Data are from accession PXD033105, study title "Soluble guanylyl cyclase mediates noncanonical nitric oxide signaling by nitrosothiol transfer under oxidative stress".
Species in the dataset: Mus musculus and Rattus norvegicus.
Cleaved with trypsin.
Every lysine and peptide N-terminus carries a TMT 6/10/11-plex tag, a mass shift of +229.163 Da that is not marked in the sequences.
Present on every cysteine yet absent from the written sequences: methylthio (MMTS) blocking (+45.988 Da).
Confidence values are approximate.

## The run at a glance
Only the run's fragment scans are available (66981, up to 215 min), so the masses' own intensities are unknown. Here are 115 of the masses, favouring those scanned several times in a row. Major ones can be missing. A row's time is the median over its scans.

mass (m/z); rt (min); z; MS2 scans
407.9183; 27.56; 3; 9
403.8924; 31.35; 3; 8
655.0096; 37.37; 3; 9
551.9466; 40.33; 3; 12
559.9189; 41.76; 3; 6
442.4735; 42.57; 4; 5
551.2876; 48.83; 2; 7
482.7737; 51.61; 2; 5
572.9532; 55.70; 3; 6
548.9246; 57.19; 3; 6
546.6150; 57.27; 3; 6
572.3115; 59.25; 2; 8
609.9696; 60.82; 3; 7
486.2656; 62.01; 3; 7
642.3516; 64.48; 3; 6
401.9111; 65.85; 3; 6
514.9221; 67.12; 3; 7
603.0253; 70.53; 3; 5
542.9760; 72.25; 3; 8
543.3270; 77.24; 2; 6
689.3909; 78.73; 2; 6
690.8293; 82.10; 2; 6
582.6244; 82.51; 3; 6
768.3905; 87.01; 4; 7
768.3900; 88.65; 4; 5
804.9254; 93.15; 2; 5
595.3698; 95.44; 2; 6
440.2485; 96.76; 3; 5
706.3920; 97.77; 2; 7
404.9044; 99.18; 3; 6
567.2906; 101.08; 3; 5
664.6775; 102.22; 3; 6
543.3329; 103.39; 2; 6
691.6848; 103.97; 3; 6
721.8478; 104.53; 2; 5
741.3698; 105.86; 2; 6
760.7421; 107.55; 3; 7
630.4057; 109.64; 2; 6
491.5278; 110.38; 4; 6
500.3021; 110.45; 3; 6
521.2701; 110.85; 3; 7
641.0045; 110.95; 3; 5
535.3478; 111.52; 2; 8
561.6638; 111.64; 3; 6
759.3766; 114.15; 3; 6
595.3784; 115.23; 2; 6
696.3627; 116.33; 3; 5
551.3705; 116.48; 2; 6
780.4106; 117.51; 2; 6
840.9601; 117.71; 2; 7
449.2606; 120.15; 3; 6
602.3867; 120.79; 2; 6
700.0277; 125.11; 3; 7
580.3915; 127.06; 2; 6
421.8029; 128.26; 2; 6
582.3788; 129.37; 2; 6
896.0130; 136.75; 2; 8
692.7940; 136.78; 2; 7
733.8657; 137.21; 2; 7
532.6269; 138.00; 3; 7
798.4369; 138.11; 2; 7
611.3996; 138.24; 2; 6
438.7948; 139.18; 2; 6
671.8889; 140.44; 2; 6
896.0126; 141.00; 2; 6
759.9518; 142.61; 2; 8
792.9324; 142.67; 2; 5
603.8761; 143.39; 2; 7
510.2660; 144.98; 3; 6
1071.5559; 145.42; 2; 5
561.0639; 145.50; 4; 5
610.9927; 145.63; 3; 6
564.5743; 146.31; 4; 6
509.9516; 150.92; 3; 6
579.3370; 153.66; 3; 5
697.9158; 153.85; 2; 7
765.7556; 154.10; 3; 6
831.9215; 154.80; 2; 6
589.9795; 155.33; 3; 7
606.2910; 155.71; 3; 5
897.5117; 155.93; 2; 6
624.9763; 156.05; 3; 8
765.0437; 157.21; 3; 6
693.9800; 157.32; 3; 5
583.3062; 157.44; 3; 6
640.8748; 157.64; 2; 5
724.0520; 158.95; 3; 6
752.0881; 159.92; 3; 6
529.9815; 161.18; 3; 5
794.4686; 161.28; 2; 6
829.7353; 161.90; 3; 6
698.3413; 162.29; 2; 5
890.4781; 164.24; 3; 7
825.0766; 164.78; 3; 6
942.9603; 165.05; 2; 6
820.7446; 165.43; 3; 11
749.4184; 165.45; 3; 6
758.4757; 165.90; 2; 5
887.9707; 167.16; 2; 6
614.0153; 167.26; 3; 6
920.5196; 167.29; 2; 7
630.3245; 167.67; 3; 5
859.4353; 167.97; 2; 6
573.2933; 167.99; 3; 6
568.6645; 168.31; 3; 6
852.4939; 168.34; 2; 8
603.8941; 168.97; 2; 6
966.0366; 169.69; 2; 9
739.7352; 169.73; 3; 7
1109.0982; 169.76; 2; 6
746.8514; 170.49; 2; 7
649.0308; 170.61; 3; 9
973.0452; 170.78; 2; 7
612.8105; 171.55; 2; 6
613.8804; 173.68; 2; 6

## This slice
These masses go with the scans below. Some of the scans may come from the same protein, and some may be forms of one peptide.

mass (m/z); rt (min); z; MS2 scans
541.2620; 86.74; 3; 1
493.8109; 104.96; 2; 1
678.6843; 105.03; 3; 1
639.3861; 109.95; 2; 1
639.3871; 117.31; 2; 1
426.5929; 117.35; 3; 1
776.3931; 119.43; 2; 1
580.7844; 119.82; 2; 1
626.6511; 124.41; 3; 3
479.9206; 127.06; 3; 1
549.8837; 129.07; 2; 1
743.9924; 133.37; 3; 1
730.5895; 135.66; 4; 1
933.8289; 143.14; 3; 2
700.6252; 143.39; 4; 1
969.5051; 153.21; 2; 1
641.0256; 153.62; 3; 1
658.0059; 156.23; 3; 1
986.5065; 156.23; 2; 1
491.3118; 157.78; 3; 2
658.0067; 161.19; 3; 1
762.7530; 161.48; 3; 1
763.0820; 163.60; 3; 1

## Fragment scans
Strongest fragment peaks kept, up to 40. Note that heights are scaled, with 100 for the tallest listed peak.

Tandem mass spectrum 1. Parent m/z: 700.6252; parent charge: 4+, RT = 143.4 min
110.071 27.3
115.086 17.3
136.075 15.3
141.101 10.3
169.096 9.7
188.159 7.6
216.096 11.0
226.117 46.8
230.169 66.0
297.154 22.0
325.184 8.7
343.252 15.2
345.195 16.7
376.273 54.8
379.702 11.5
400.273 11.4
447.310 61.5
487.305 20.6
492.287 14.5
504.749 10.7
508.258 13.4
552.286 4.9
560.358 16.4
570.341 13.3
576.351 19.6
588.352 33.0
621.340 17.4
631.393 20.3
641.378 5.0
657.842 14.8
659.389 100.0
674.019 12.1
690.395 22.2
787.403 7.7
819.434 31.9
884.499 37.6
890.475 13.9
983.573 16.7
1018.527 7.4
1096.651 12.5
Proposed peptide: LGSTAPQVLNTSSPAQQAENEAK (very strong)
Source protein: NSFL1 cofactor p47 (Nsfl1c, O35987, Rattus norvegicus)
Identified fragments: 659.389 b5, 230.169 tag ion, 447.310 y2, 376.273 y1, 226.117 int PQ, 884.499 b7, 588.352 b4, 819.434 y5, 690.395 y4, 297.154 int APQ, 487.305 b3, 631.393 a5, 576.351 y3, 983.573 b8, 560.358 a4, 343.252 b1, 657.842 y10(2+), 890.475 y6, 570.341 b4-H2O, 1096.651 b9, 400.273 b2, 216.096 int NT, 141.101 int AP-CO, 169.096 int AP, 325.184 int PQV, 1018.527 y7, 641.378 b5-H2O

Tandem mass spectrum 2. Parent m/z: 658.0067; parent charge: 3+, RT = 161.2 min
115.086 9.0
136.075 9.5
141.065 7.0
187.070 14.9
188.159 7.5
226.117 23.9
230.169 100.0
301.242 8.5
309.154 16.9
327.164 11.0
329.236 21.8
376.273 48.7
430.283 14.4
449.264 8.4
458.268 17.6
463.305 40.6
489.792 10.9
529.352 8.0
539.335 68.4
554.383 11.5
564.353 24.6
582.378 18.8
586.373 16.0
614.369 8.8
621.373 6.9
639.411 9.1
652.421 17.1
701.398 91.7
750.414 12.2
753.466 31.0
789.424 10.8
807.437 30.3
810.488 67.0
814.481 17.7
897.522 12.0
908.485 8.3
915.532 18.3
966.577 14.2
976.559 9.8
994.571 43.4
Proposed peptide: VTVGDITCTGEGTSK (very strong)
Source protein: Interferon-inducible double-stranded RNA-dependent protein kinase activator A (Prkra, Q4V8C7, Rattus norvegicus)
Identified fragments: 230.169 tag ion, 701.398 b5, 376.273 y1, 463.305 y2, 807.437 y6, 564.353 y3, 329.236 b1, 915.532 b7, 814.481 b6, 586.373 b4, 187.070 int GE, 430.283 b2, 750.414 y5, 897.522 b7-H2O, 789.424 y6-H2O, 301.242 a1, 908.485 y7, 529.352 b3, 621.373 y4

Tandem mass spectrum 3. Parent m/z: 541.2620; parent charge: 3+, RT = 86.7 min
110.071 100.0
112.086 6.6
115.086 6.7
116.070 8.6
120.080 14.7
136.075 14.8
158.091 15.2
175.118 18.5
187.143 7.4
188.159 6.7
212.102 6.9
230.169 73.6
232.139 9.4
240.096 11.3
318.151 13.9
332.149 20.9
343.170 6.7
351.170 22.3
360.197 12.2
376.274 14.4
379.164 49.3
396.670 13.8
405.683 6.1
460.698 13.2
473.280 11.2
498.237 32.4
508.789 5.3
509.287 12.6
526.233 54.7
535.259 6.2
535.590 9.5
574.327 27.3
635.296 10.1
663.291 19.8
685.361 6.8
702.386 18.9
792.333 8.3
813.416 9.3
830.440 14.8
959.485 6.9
Proposed peptide: CFHEQQTLQGR (very strong)
Source protein: Selenocysteine lyase (Scly, Q68FT9, Rattus norvegicus)
Identified fragments: 110.071 immonium H, 230.169 tag ion, 526.233 b2, 379.164 b1, 498.237 a2, 574.327 y5, 351.170 a1, 332.149 b3(2+), 663.291 b3, 702.386 y6, 175.118 y1, 158.091 y1-NH3, 830.440 y7, 120.080 immonium F, 396.670 b4(2+), 460.698 b5(2+), 360.197 y3, 473.280 y4, 635.296 a3, 535.590 p-NH3(3+), 232.139 y2, 813.416 y7-NH3, 792.333 b4, 959.485 y8, 685.361 y6-NH3, 343.170 y3-NH3, 112.086 immonium R-NH3, 535.259 p-H2O(3+)

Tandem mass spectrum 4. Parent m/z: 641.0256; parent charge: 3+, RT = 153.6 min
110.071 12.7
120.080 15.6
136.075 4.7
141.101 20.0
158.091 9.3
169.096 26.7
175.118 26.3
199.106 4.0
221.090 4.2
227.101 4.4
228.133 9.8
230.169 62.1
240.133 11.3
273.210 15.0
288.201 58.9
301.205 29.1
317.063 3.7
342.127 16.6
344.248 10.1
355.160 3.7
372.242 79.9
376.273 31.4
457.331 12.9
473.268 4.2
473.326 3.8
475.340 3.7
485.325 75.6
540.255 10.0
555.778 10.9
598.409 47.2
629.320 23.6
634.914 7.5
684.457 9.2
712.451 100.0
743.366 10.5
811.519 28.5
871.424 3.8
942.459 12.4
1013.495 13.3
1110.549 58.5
Proposed peptide: AAILNVPAAQNPEDLR (very strong)
Source protein: GATOR1 complex protein NPRL3 (Nprl3, Q8VIJ8, Mus musculus)
Identified fragments: 712.451 b5, 372.242 b2, 485.325 b3, 230.169 tag ion, 288.201 y2, 1110.549 y10, 598.409 b4, 301.205 b1, 811.519 b6, 169.096 int PA, 175.118 y1, 629.320 y5, 141.101 int PA-CO, 342.127 int PED, 273.210 a1, 1013.495 y9, 457.331 a3, 942.459 y8, 240.133 int PAA, 555.778 y10(2+), 743.366 y6, 344.248 a2, 228.133 int LN, 158.091 y1-NH3, 684.457 a5, 227.101 int PE, 199.106 int PE-CO, 871.424 y7

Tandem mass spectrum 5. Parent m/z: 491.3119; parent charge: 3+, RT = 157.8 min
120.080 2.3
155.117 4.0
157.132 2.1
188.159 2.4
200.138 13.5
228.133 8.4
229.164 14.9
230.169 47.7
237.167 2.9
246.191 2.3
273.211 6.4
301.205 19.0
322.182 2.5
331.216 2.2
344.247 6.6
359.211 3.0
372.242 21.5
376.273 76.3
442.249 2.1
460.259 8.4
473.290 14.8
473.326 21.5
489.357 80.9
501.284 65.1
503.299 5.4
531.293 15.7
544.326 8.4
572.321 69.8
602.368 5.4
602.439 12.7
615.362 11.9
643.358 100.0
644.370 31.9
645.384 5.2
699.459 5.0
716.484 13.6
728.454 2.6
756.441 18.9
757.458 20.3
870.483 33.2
Proposed peptide: AAEAAINILK (very strong)
Source protein: Interferon-inducible double-stranded RNA-dependent protein kinase activator A (Prkra, Q4V8C7, Rattus norvegicus)
Identified fragments: 643.358 b5, 489.357 y2, 376.273 y1, 572.321 b4, 501.284 b3, 230.169 tag ion, 870.483 b7, 372.242 b2, 301.205 b1, 756.441 b6, 473.290 a3, 716.484 y4, 200.138 int IN-CO, 602.439 y3, 615.362 a5, 228.133 int IN, 544.326 a4, 344.247 a2, 273.211 a1, 699.459 y4-NH3

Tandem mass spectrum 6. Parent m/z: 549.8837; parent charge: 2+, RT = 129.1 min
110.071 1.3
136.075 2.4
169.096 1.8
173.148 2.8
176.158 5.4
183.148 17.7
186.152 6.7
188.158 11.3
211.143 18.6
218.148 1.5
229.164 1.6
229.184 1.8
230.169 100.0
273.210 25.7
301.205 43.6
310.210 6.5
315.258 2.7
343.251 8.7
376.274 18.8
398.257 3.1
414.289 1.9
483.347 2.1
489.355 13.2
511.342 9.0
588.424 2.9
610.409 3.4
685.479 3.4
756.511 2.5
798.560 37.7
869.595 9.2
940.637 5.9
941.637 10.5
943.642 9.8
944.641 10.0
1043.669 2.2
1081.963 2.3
Proposed peptide: unknown

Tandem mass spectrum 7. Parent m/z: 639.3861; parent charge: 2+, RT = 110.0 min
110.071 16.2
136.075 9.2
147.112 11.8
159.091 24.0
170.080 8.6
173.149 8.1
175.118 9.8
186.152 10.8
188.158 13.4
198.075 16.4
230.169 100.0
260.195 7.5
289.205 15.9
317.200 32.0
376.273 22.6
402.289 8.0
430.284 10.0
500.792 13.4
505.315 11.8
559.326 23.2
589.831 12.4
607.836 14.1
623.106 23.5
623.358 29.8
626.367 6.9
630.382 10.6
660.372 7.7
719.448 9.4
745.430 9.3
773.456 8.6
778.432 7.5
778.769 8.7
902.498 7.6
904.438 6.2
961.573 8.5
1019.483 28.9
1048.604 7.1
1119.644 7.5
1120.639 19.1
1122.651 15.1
Proposed peptide: SLTEIEK (moderate); else SLETIEK (very weak)
Two adjacent residues could be the other way round.
Source protein: Huntingtin interacting protein 1 (Hip1, A0ABK0LGQ7, Rattus norvegicus), if the peptide is right
Identified fragments under the best match: 230.169 tag ion, 317.200 b1, 376.273 y1, 289.205 a1, 505.315 y2, 630.382 p-H2O(2+), 430.284 b2, 773.456 b5, 961.573 y6, 402.289 a2, 660.372 b4, 902.498 b6

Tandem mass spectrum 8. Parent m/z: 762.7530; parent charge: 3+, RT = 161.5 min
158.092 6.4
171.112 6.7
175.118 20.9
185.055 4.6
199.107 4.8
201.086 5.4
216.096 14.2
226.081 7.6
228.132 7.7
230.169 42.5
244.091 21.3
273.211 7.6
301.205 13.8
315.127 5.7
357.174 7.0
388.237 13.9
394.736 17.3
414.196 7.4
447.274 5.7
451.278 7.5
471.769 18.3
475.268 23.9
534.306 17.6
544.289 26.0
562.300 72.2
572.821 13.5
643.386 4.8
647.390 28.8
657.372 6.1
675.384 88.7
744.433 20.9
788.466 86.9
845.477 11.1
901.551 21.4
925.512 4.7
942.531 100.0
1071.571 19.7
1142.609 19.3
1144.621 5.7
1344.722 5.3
Proposed peptide: ASSSILINEAEPTTNIQIR (very strong)
Source protein: NSFL1 cofactor p47 (Nsfl1c, O35987, Rattus norvegicus)
Identified fragments: 942.531 y8, 675.384 b5, 788.466 b6, 562.300 b4, 230.169 tag ion, 647.390 a5, 544.289 b4-H2O, 475.268 b3, 901.551 b7, 244.091 int NE, 175.118 y1, 744.433 y6, 1071.571 y9, 1142.609 y10, 471.769 y8(2+), 534.306 a4, 216.096 int TN, 388.237 b2, 301.205 b1, 845.477 y7, 228.132 int IN, 226.081 int NE-H2O, 273.211 a1, 414.196 int PTTN, 357.174 int INE, 171.112 int PT-CO, 158.092 y1-NH3, 657.372 b5-H2O, 315.127 int NEA, 447.274 a3, 201.086 int EA, 1344.722 b11, 643.386 y5, 199.107 int PT, 925.512 y8-NH3

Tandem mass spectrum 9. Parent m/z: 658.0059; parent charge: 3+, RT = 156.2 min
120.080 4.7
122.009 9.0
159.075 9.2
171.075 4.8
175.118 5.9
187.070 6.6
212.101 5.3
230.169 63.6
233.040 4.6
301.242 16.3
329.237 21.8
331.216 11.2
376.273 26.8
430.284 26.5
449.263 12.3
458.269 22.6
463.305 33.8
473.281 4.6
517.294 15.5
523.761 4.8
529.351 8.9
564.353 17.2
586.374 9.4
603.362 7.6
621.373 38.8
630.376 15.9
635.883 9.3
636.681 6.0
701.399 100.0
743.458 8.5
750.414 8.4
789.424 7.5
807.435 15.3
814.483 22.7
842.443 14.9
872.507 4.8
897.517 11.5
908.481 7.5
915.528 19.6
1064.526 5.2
The same precursor as scan 2, but 5 min earlier. The peaks in common include that scan's b7, y1, y2, y3, y4, y5, y6 and y7.
Proposed peptide: VTVGDITCTGEGTSK (very strong)
Source protein: Interferon-inducible double-stranded RNA-dependent protein kinase activator A (Prkra, Q4V8C7, Rattus norvegicus)
Identified fragments: 701.399 b5, 230.169 tag ion, 621.373 y4, 463.305 y2, 376.273 y1, 430.284 b2, 814.483 b6, 329.237 b1, 915.528 b7, 564.353 y3, 301.242 a1, 807.435 y6, 897.517 b7-H2O, 586.374 b4, 159.075 int TG, 529.351 b3, 750.414 y5, 603.362 y4-H2O, 908.481 y7, 789.424 y6-H2O, 187.070 int GE, 1064.526 b8

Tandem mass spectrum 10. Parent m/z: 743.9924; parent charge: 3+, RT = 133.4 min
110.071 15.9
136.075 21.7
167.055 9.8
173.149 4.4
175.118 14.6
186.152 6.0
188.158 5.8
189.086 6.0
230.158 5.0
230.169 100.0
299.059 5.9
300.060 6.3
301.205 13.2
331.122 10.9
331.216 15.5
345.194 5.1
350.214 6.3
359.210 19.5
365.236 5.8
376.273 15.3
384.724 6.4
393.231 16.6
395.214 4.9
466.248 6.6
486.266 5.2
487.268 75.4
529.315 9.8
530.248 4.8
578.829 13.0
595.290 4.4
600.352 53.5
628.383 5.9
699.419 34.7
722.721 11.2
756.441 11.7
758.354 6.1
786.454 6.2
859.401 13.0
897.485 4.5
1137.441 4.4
Proposed peptide: AADLVSENCETYEAHM[Oxidation]R (strong)
Source protein: Selenocysteine lyase (Scly, Q68FT9, Rattus norvegicus)
Identified fragments: 230.169 tag ion, 487.268 b3, 600.352 b4, 699.419 b5, 136.075 immonium Y, 110.071 immonium H, 175.118 y1, 301.205 b1, 859.401 y7-CH4SO, 331.122 int SEN, 466.248 y4-CH4SO, 786.454 b6, 758.354 y6-CH4SO, 395.214 y3-CH4SO, 530.248 y4, 897.485 b7-H2O, 1137.441 y9-CH4SO, 595.290 y5-CH4SO

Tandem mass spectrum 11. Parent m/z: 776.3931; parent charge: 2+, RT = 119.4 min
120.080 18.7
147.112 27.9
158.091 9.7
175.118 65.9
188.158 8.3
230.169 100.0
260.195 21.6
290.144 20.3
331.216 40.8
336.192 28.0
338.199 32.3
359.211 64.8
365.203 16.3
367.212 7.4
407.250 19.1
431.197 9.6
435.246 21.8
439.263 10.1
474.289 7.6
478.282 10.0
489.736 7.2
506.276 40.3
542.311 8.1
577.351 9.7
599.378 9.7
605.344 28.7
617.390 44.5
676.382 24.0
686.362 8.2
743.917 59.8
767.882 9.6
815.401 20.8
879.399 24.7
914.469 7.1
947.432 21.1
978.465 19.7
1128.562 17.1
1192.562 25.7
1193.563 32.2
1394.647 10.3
Proposed peptide: EFVAVTGAEEDR (very strong)
Source protein: NSFL1 cofactor p47 (Nsfl1c, O35987, Rattus norvegicus)
Identified fragments: 230.169 tag ion, 175.118 y1, 359.211 b1, 331.216 a1, 506.276 b2, 1193.563 y11, 605.344 b3, 676.382 b4, 947.432 y9, 290.144 y2, 120.080 immonium F, 478.282 a2, 577.351 a3, 158.091 y1-NH3, 767.882 p-NH3(2+)

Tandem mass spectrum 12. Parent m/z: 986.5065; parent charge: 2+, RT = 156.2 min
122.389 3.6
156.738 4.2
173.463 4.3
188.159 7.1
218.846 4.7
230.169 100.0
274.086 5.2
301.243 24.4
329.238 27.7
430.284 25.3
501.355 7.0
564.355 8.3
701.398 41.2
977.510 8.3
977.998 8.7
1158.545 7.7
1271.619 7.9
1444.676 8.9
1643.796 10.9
Same neutral mass as scan 2, in a different charge state, but 5 min earlier. The peaks in common include that scan's b1, b2, b5 and y3.
Proposed peptide: VTVGDITCTGEGTSK (strong)
Source protein: Interferon-inducible double-stranded RNA-dependent protein kinase activator A (Prkra, Q4V8C7, Rattus norvegicus)
Identified fragments: 230.169 tag ion, 701.398 b5, 329.238 b1, 430.284 b2, 301.243 a1, 1643.796 y14, 977.998 p-NH3(2+), 564.355 y3, 977.510 p-H2O(2+), 1271.619 y10, 1158.545 y9, 501.355 a3

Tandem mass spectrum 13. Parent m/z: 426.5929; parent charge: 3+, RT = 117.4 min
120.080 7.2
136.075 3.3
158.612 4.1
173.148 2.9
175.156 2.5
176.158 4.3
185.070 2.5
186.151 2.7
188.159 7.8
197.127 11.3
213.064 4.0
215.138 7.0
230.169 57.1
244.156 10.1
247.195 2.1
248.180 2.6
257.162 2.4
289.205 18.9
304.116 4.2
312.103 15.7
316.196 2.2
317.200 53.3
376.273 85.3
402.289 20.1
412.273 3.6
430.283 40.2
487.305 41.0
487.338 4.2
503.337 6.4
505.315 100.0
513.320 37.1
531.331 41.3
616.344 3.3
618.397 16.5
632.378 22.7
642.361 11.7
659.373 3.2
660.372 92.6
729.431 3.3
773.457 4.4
Proposed peptide: SLTEIEK (very strong)
Source protein: Huntingtin interacting protein 1 (Hip1, A0ABK0LGQ7, Rattus norvegicus)
Identified fragments: 505.315 y2, 660.372 b4, 376.273 y1, 230.169 tag ion, 317.200 b1, 531.331 b3, 487.305 y2-H2O, 430.283 b2, 513.320 b3-H2O, 632.378 a4, 402.289 a2, 289.205 a1, 618.397 y3, 642.361 b4-H2O, 197.127 int LT-H2O, 244.156 y2-H2O(2+), 215.138 int LT, 503.337 a3, 773.457 b5, 412.273 b2-H2O, 729.431 y4-H2O

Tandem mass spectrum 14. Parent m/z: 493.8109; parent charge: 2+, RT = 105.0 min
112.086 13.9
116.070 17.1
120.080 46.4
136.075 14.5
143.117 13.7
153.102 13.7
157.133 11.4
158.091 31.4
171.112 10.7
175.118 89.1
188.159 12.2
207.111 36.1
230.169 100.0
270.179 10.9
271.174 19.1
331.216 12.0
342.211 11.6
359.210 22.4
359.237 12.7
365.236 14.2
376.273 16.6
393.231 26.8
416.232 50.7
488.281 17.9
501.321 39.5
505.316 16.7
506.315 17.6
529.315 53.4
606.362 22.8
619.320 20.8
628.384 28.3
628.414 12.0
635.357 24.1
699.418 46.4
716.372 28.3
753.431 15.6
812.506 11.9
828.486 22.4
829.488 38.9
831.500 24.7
Proposed peptide: EGIVALR (very strong)
Source protein: T-complex protein 1 subunit zeta (Cct6a, P80317, Mus musculus)
Identified fragments: 230.169 tag ion, 175.118 y1, 529.315 b3, 416.232 b2, 699.418 b5, 501.321 a3, 158.091 y1-NH3, 628.384 b4, 359.210 b1, 271.174 y2-NH3, 112.086 immonium R-NH3, 143.117 int GI-CO, 359.237 y3, 331.216 a1, 628.414 y6, 812.506 b6, 342.211 y3-NH3, 270.179 int GIV, 171.112 int GI

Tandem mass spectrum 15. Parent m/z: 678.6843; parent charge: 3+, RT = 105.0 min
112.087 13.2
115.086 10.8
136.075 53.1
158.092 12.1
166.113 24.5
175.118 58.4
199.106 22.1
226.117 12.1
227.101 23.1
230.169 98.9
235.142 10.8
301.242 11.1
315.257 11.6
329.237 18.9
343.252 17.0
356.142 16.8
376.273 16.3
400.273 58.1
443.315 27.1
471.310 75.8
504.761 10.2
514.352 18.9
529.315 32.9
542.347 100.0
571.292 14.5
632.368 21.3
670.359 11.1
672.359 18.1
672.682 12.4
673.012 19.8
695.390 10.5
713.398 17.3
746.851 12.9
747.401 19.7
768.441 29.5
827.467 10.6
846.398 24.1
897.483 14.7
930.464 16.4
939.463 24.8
Proposed peptide: LGAAPEEESAYVAGERR (very strong)
Source protein: NSFL1 cofactor p47 (Nsfl1c, O35987, Rattus norvegicus)
Identified fragments: 542.347 b4, 230.169 tag ion, 471.310 b3, 175.118 y1, 400.273 b2, 136.075 immonium Y, 768.441 b6, 443.315 a3, 166.113 y2(2+), 846.398 y16(2+), 227.101 int PE, 199.106 int PE-CO, 673.012 p-NH3(3+), 514.352 a4, 343.252 b1, 356.142 int PEE, 930.464 b16(2+), 897.483 b7, 571.292 y5-NH3, 112.087 immonium R-NH3, 746.851 y13(2+), 672.682 p-H2O(3+), 158.092 y1-NH3, 315.257 a1, 670.359 y6-NH3, 504.761 y9(2+)

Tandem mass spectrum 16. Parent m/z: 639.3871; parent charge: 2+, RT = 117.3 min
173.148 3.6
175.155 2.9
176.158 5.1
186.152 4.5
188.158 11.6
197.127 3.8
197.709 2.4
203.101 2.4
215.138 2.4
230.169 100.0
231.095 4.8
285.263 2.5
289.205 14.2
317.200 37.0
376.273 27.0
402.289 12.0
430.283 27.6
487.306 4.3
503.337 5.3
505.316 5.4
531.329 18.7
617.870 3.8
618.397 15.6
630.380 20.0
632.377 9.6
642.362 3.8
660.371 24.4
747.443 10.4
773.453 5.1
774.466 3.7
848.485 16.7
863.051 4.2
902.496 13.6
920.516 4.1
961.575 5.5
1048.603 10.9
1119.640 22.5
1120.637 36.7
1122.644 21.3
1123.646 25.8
The same neutral mass as scan 13, at another charge and at about the same time. Recurring here: scan 13's b1, b2, b3, b4, b5, y1, y2 and y3.
Proposed peptide: SLTEIEK (very strong)
Source protein: Huntingtin interacting protein 1 (Hip1, A0ABK0LGQ7, Rattus norvegicus)
Identified fragments: 230.169 tag ion, 317.200 b1, 430.283 b2, 376.273 y1, 660.371 b4, 630.380 p-H2O(2+), 531.329 b3, 848.485 y5, 618.397 y3, 289.205 a1, 902.496 b6, 402.289 a2, 747.443 y4, 632.377 a4, 961.575 y6, 505.316 y2, 503.337 a3, 773.453 b5, 231.095 int TE, 487.306 y2-H2O, 197.127 int LT-H2O, 642.362 b4-H2O, 203.101 int TE-CO, 215.138 int LT

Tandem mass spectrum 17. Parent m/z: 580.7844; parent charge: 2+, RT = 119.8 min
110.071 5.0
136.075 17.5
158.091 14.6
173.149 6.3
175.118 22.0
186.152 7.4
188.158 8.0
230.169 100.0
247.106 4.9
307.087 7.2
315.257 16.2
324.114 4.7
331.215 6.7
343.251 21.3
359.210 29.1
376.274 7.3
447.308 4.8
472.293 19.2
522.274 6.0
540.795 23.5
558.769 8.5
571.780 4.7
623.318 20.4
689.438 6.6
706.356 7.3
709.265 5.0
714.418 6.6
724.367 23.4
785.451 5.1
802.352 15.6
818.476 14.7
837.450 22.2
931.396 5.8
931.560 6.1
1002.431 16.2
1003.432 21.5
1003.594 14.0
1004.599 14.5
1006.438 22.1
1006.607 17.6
Proposed peptide: EYTTICR (very strong)
Source protein: Interferon-inducible double-stranded RNA-dependent protein kinase activator A (Prkra, Q4V8C7, Rattus norvegicus)
Identified fragments: 230.169 tag ion, 359.210 b1, 724.367 b4, 837.450 b5, 175.118 y1, 623.318 b3, 136.075 immonium Y, 802.352 y6, 158.091 y1-NH3, 706.356 b4-H2O, 307.087 y2-NH3, 331.215 a1, 522.274 b2, 571.780 p-H2O(2+), 324.114 y2

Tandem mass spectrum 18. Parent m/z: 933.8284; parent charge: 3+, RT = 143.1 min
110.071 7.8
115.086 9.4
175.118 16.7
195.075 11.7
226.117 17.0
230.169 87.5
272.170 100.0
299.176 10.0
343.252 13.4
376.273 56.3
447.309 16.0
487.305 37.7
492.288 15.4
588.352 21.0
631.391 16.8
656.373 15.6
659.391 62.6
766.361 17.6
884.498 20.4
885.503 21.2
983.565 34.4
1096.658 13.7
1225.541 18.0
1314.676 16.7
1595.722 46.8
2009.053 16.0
The same neutral mass as scan 1, in a different charge state and at about the same time. Shared peaks include that scan's b3, b4, b5, b7, b8, b9, y1 and y2.
Proposed peptide: LGSTAPQVLNTSSPAQQAENEAK (strong)
Source protein: NSFL1 cofactor p47 (Nsfl1c, O35987, Rattus norvegicus)
Identified fragments: 230.169 tag ion, 659.391 b5, 376.273 y1, 487.305 b3, 983.565 b8, 885.503 b7 isotope, 588.352 b4, 884.498 b7, 226.117 int PQ, 631.391 a5, 1314.676 y10, 447.309 y2, 1096.658 b9, 343.252 b1

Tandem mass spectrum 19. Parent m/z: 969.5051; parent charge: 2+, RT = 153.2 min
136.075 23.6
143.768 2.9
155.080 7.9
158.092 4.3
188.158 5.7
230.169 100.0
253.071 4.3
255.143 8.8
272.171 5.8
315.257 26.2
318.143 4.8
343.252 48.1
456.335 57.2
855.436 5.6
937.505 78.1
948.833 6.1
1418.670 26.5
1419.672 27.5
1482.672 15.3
Proposed peptide: LLPGYYM[Oxidation]NLNQNPR (strong)
Source protein: Phosphatidylinositol 4-phosphate 5-kinase type-1 alpha (Pip5k1a, D3ZSI8, Rattus norvegicus) (or a close relative)
Identified fragments: 230.169 tag ion, 937.505 p-CH4SO(2+), 456.335 b2, 343.252 b1, 1419.672 y12-CH4SO isotope, 1418.670 y12-CH4SO, 315.257 a1, 136.075 immonium Y, 1482.672 y12, 255.143 y2-NH3, 155.080 int PG, 272.171 y2, 855.436 y7, 318.143 int PGY, 158.092 y1-NH3

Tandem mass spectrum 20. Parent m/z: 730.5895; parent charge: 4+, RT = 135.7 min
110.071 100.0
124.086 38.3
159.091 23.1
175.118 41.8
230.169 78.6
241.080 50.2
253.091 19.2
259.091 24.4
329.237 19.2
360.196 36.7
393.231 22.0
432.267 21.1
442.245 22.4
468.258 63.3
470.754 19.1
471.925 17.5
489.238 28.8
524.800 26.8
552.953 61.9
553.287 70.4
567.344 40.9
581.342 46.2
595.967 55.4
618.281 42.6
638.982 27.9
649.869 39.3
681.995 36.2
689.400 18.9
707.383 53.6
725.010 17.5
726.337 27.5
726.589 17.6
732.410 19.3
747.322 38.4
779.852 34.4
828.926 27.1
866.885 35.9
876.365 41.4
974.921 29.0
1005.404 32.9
Proposed peptide: VTSFRDLIHDQDEEEEEEEGQR (very strong)
Source protein: NSFL1 cofactor p47 (Nsfl1c, O35987, Rattus norvegicus)
Identified fragments: 110.071 immonium H, 230.169 tag ion, 553.287 b12(3+) isotope, 468.258 b6(2+), 552.953 b12(3+), 595.967 b13(3+), 707.383 b10(2+), 241.080 int EE-H2O, 581.342 b8(2+), 618.281 y5, 175.118 y1, 876.365 y7, 649.869 b9(2+), 747.322 y6, 360.196 y3, 681.995 b15(3+), 1005.404 y8, 489.238 y4, 638.982 b14(3+), 726.337 p-NH3(4+), 828.926 b12(2+), 524.800 b7(2+), 259.091 int EE, 253.091 int HD, 329.237 b1, 726.589 p-NH3(4+) isotope, 725.010 b16(3+), 471.925 b10(3+)

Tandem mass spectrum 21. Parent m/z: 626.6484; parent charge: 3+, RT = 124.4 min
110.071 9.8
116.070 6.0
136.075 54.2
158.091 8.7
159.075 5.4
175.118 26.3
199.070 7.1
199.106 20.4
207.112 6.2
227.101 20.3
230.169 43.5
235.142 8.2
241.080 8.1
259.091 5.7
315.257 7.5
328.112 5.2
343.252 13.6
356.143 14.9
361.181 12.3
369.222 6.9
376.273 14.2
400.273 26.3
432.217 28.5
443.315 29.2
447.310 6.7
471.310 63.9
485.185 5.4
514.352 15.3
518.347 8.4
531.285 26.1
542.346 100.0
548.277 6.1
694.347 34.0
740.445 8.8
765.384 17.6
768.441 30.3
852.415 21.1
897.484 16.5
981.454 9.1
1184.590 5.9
Relative to scan 15, the neutral mass is about 156.11 Da lighter. The peaks in common include that scan's b1, b2, b3, b4, b6, b7 and y1.
Proposed peptide: LGAAPEEESAYVAGER (very strong)
Source protein: NSFL1 cofactor p47 (Nsfl1c, O35987, Rattus norvegicus)
Identified fragments: 542.346 b4, 471.310 b3, 136.075 immonium Y, 230.169 tag ion, 694.347 y6, 768.441 b6, 443.315 a3, 432.217 y4, 400.273 b2, 175.118 y1, 531.285 y5, 852.415 y8, 199.106 int PE-CO, 227.101 int PE, 765.384 y7, 897.484 b7, 514.352 a4, 356.143 int PEE, 343.252 b1, 361.181 y3, 981.454 y9, 740.445 a6, 158.091 y1-NH3, 241.080 int EE-H2O, 315.257 a1, 1184.590 b10, 259.091 int EE, 485.185 int PEEE, 159.075 int SA

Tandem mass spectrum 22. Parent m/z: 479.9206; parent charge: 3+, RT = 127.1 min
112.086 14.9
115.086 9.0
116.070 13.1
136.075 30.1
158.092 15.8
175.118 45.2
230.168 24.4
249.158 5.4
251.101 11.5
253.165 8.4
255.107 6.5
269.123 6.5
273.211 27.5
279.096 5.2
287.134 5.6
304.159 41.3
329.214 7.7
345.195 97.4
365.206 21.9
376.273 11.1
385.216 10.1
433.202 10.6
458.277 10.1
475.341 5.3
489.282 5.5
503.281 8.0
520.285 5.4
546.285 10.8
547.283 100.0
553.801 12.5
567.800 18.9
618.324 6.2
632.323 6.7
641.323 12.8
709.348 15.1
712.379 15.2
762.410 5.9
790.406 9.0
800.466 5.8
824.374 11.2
Proposed peptide: DIRDYLEER (very strong)
Source protein: Selenocysteine lyase (Scly, Q68FT9, Rattus norvegicus)
Identified fragments: 547.283 y8(2+), 345.195 b1, 175.118 y1, 304.159 y2, 136.075 immonium Y, 230.168 tag ion, 365.206 b4(2+), 567.800 b7(2+), 158.092 y1-NH3, 712.379 b4-NH3, 709.348 y5, 112.086 immonium R-NH3, 251.101 int DY-CO, 824.374 y6, 546.285 y4, 433.202 y3, 385.216 int IRD, 458.277 b2, 503.281 b6(2+), 632.323 b8(2+), 287.134 y2-NH3, 279.096 int DY

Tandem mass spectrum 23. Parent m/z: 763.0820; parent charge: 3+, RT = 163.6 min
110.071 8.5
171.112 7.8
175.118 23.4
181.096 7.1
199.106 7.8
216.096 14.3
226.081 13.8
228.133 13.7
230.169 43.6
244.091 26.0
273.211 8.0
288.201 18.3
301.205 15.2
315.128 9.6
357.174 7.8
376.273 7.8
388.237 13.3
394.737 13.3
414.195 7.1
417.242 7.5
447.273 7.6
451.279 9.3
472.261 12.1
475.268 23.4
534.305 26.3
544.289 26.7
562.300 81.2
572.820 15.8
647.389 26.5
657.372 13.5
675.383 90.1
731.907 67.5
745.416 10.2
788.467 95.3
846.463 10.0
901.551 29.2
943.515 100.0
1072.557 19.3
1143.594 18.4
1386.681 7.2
Relative to scan 8, this peptide measures about 0.99 Da heavier. The peaks in common include scan 8's b1, b2, b3, b4, b5, b6, b7 and y1. Shifted by that mass, divided by the ion's charge: scan 8's y6 to 745.416, y7 to 846.463, y8 to 943.515, y8(2+) to 472.261, y9 to 1072.557.
Proposed peptide: ASSSILINEAEPTTNIQ[Deamidated]IR (very strong)
Source protein: NSFL1 cofactor p47 (Nsfl1c, O35987, Rattus norvegicus)
Identified fragments: 943.515 y8, 788.467 b6, 675.383 b5, 562.300 b4, 230.169 tag ion, 901.551 b7, 544.289 b4-H2O, 647.389 a5, 534.305 a4, 244.091 int NE, 475.268 b3, 175.118 y1, 1072.557 y9, 1143.594 y10, 288.201 y2, 301.205 b1, 216.096 int TN, 226.081 int NE-H2O, 228.133 int IN, 657.372 b5-H2O, 388.237 b2, 472.261 y8(2+), 745.416 y6, 846.463 y7, 315.128 int NEA, 273.211 a1, 171.112 int PT-CO, 199.106 int PT, 357.174 int INE, 447.273 a3, 417.242 y3, 1386.681 y12, 181.096 int PT-H2O, 414.195 int PTTN

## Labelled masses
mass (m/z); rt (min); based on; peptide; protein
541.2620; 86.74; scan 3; CFHEQQTLQGR; Scly
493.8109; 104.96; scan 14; EGIVALR; Cct6a
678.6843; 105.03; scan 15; LGAAPEEESAYVAGERR; Nsfl1c
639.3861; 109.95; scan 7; SLTEIEK (uncertain); Hip1, if the peptide is right
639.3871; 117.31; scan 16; SLTEIEK; Hip1
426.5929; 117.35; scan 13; SLTEIEK; Hip1
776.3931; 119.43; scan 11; EFVAVTGAEEDR; Nsfl1c
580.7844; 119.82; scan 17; EYTTICR; Prkra
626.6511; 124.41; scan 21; LGAAPEEESAYVAGER; Nsfl1c
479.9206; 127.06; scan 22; DIRDYLEER; Scly
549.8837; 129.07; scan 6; unlabelled; -
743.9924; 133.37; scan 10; AADLVSENCETYEAHM[Oxidation]R; Scly
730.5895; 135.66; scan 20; VTSFRDLIHDQDEEEEEEEGQR; Nsfl1c
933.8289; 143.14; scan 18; LGSTAPQVLNTSSPAQQAENEAK; Nsfl1c
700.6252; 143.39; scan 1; LGSTAPQVLNTSSPAQQAENEAK; Nsfl1c
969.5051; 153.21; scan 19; LLPGYYM[Oxidation]NLNQNPR; Pip5k1a (or a close relative)
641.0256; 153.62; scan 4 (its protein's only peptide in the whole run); AAILNVPAAQNPEDLR; Nprl3 (rests on one peptide)
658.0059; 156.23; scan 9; VTVGDITCTGEGTSK; Prkra
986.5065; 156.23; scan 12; VTVGDITCTGEGTSK; Prkra
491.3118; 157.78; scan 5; AAEAAINILK; Prkra
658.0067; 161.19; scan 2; VTVGDITCTGEGTSK; Prkra
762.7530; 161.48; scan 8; ASSSILINEAEPTTNIQIR; Nsfl1c
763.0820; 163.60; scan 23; ASSSILINEAEPTTNIQ[Deamidated]IR; Nsfl1c

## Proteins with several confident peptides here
- Scans 1, 8, 11, 15, 18, 20, 21 and 23: 6 peptides of NSFL1 cofactor p47 (Nsfl1c, O35987, Rattus norvegicus). These scans cover residues 11-22, 72-93, 157-173 and 260-301 of its 370 residues.
- Scans 2, 5, 9, 12 and 17: 3 peptides of Interferon-inducible double-stranded RNA-dependent protein kinase activator A (Prkra, Q4V8C7, Rattus norvegicus). These scans cover residues 70-84, 91-100 and 158-164 of its 313 residues.
- Scans 3, 10 and 22: 3 peptides of Selenocysteine lyase (Scly, Q68FT9, Rattus norvegicus). These scans cover residues 101-111 and 296-321 of its 432 residues.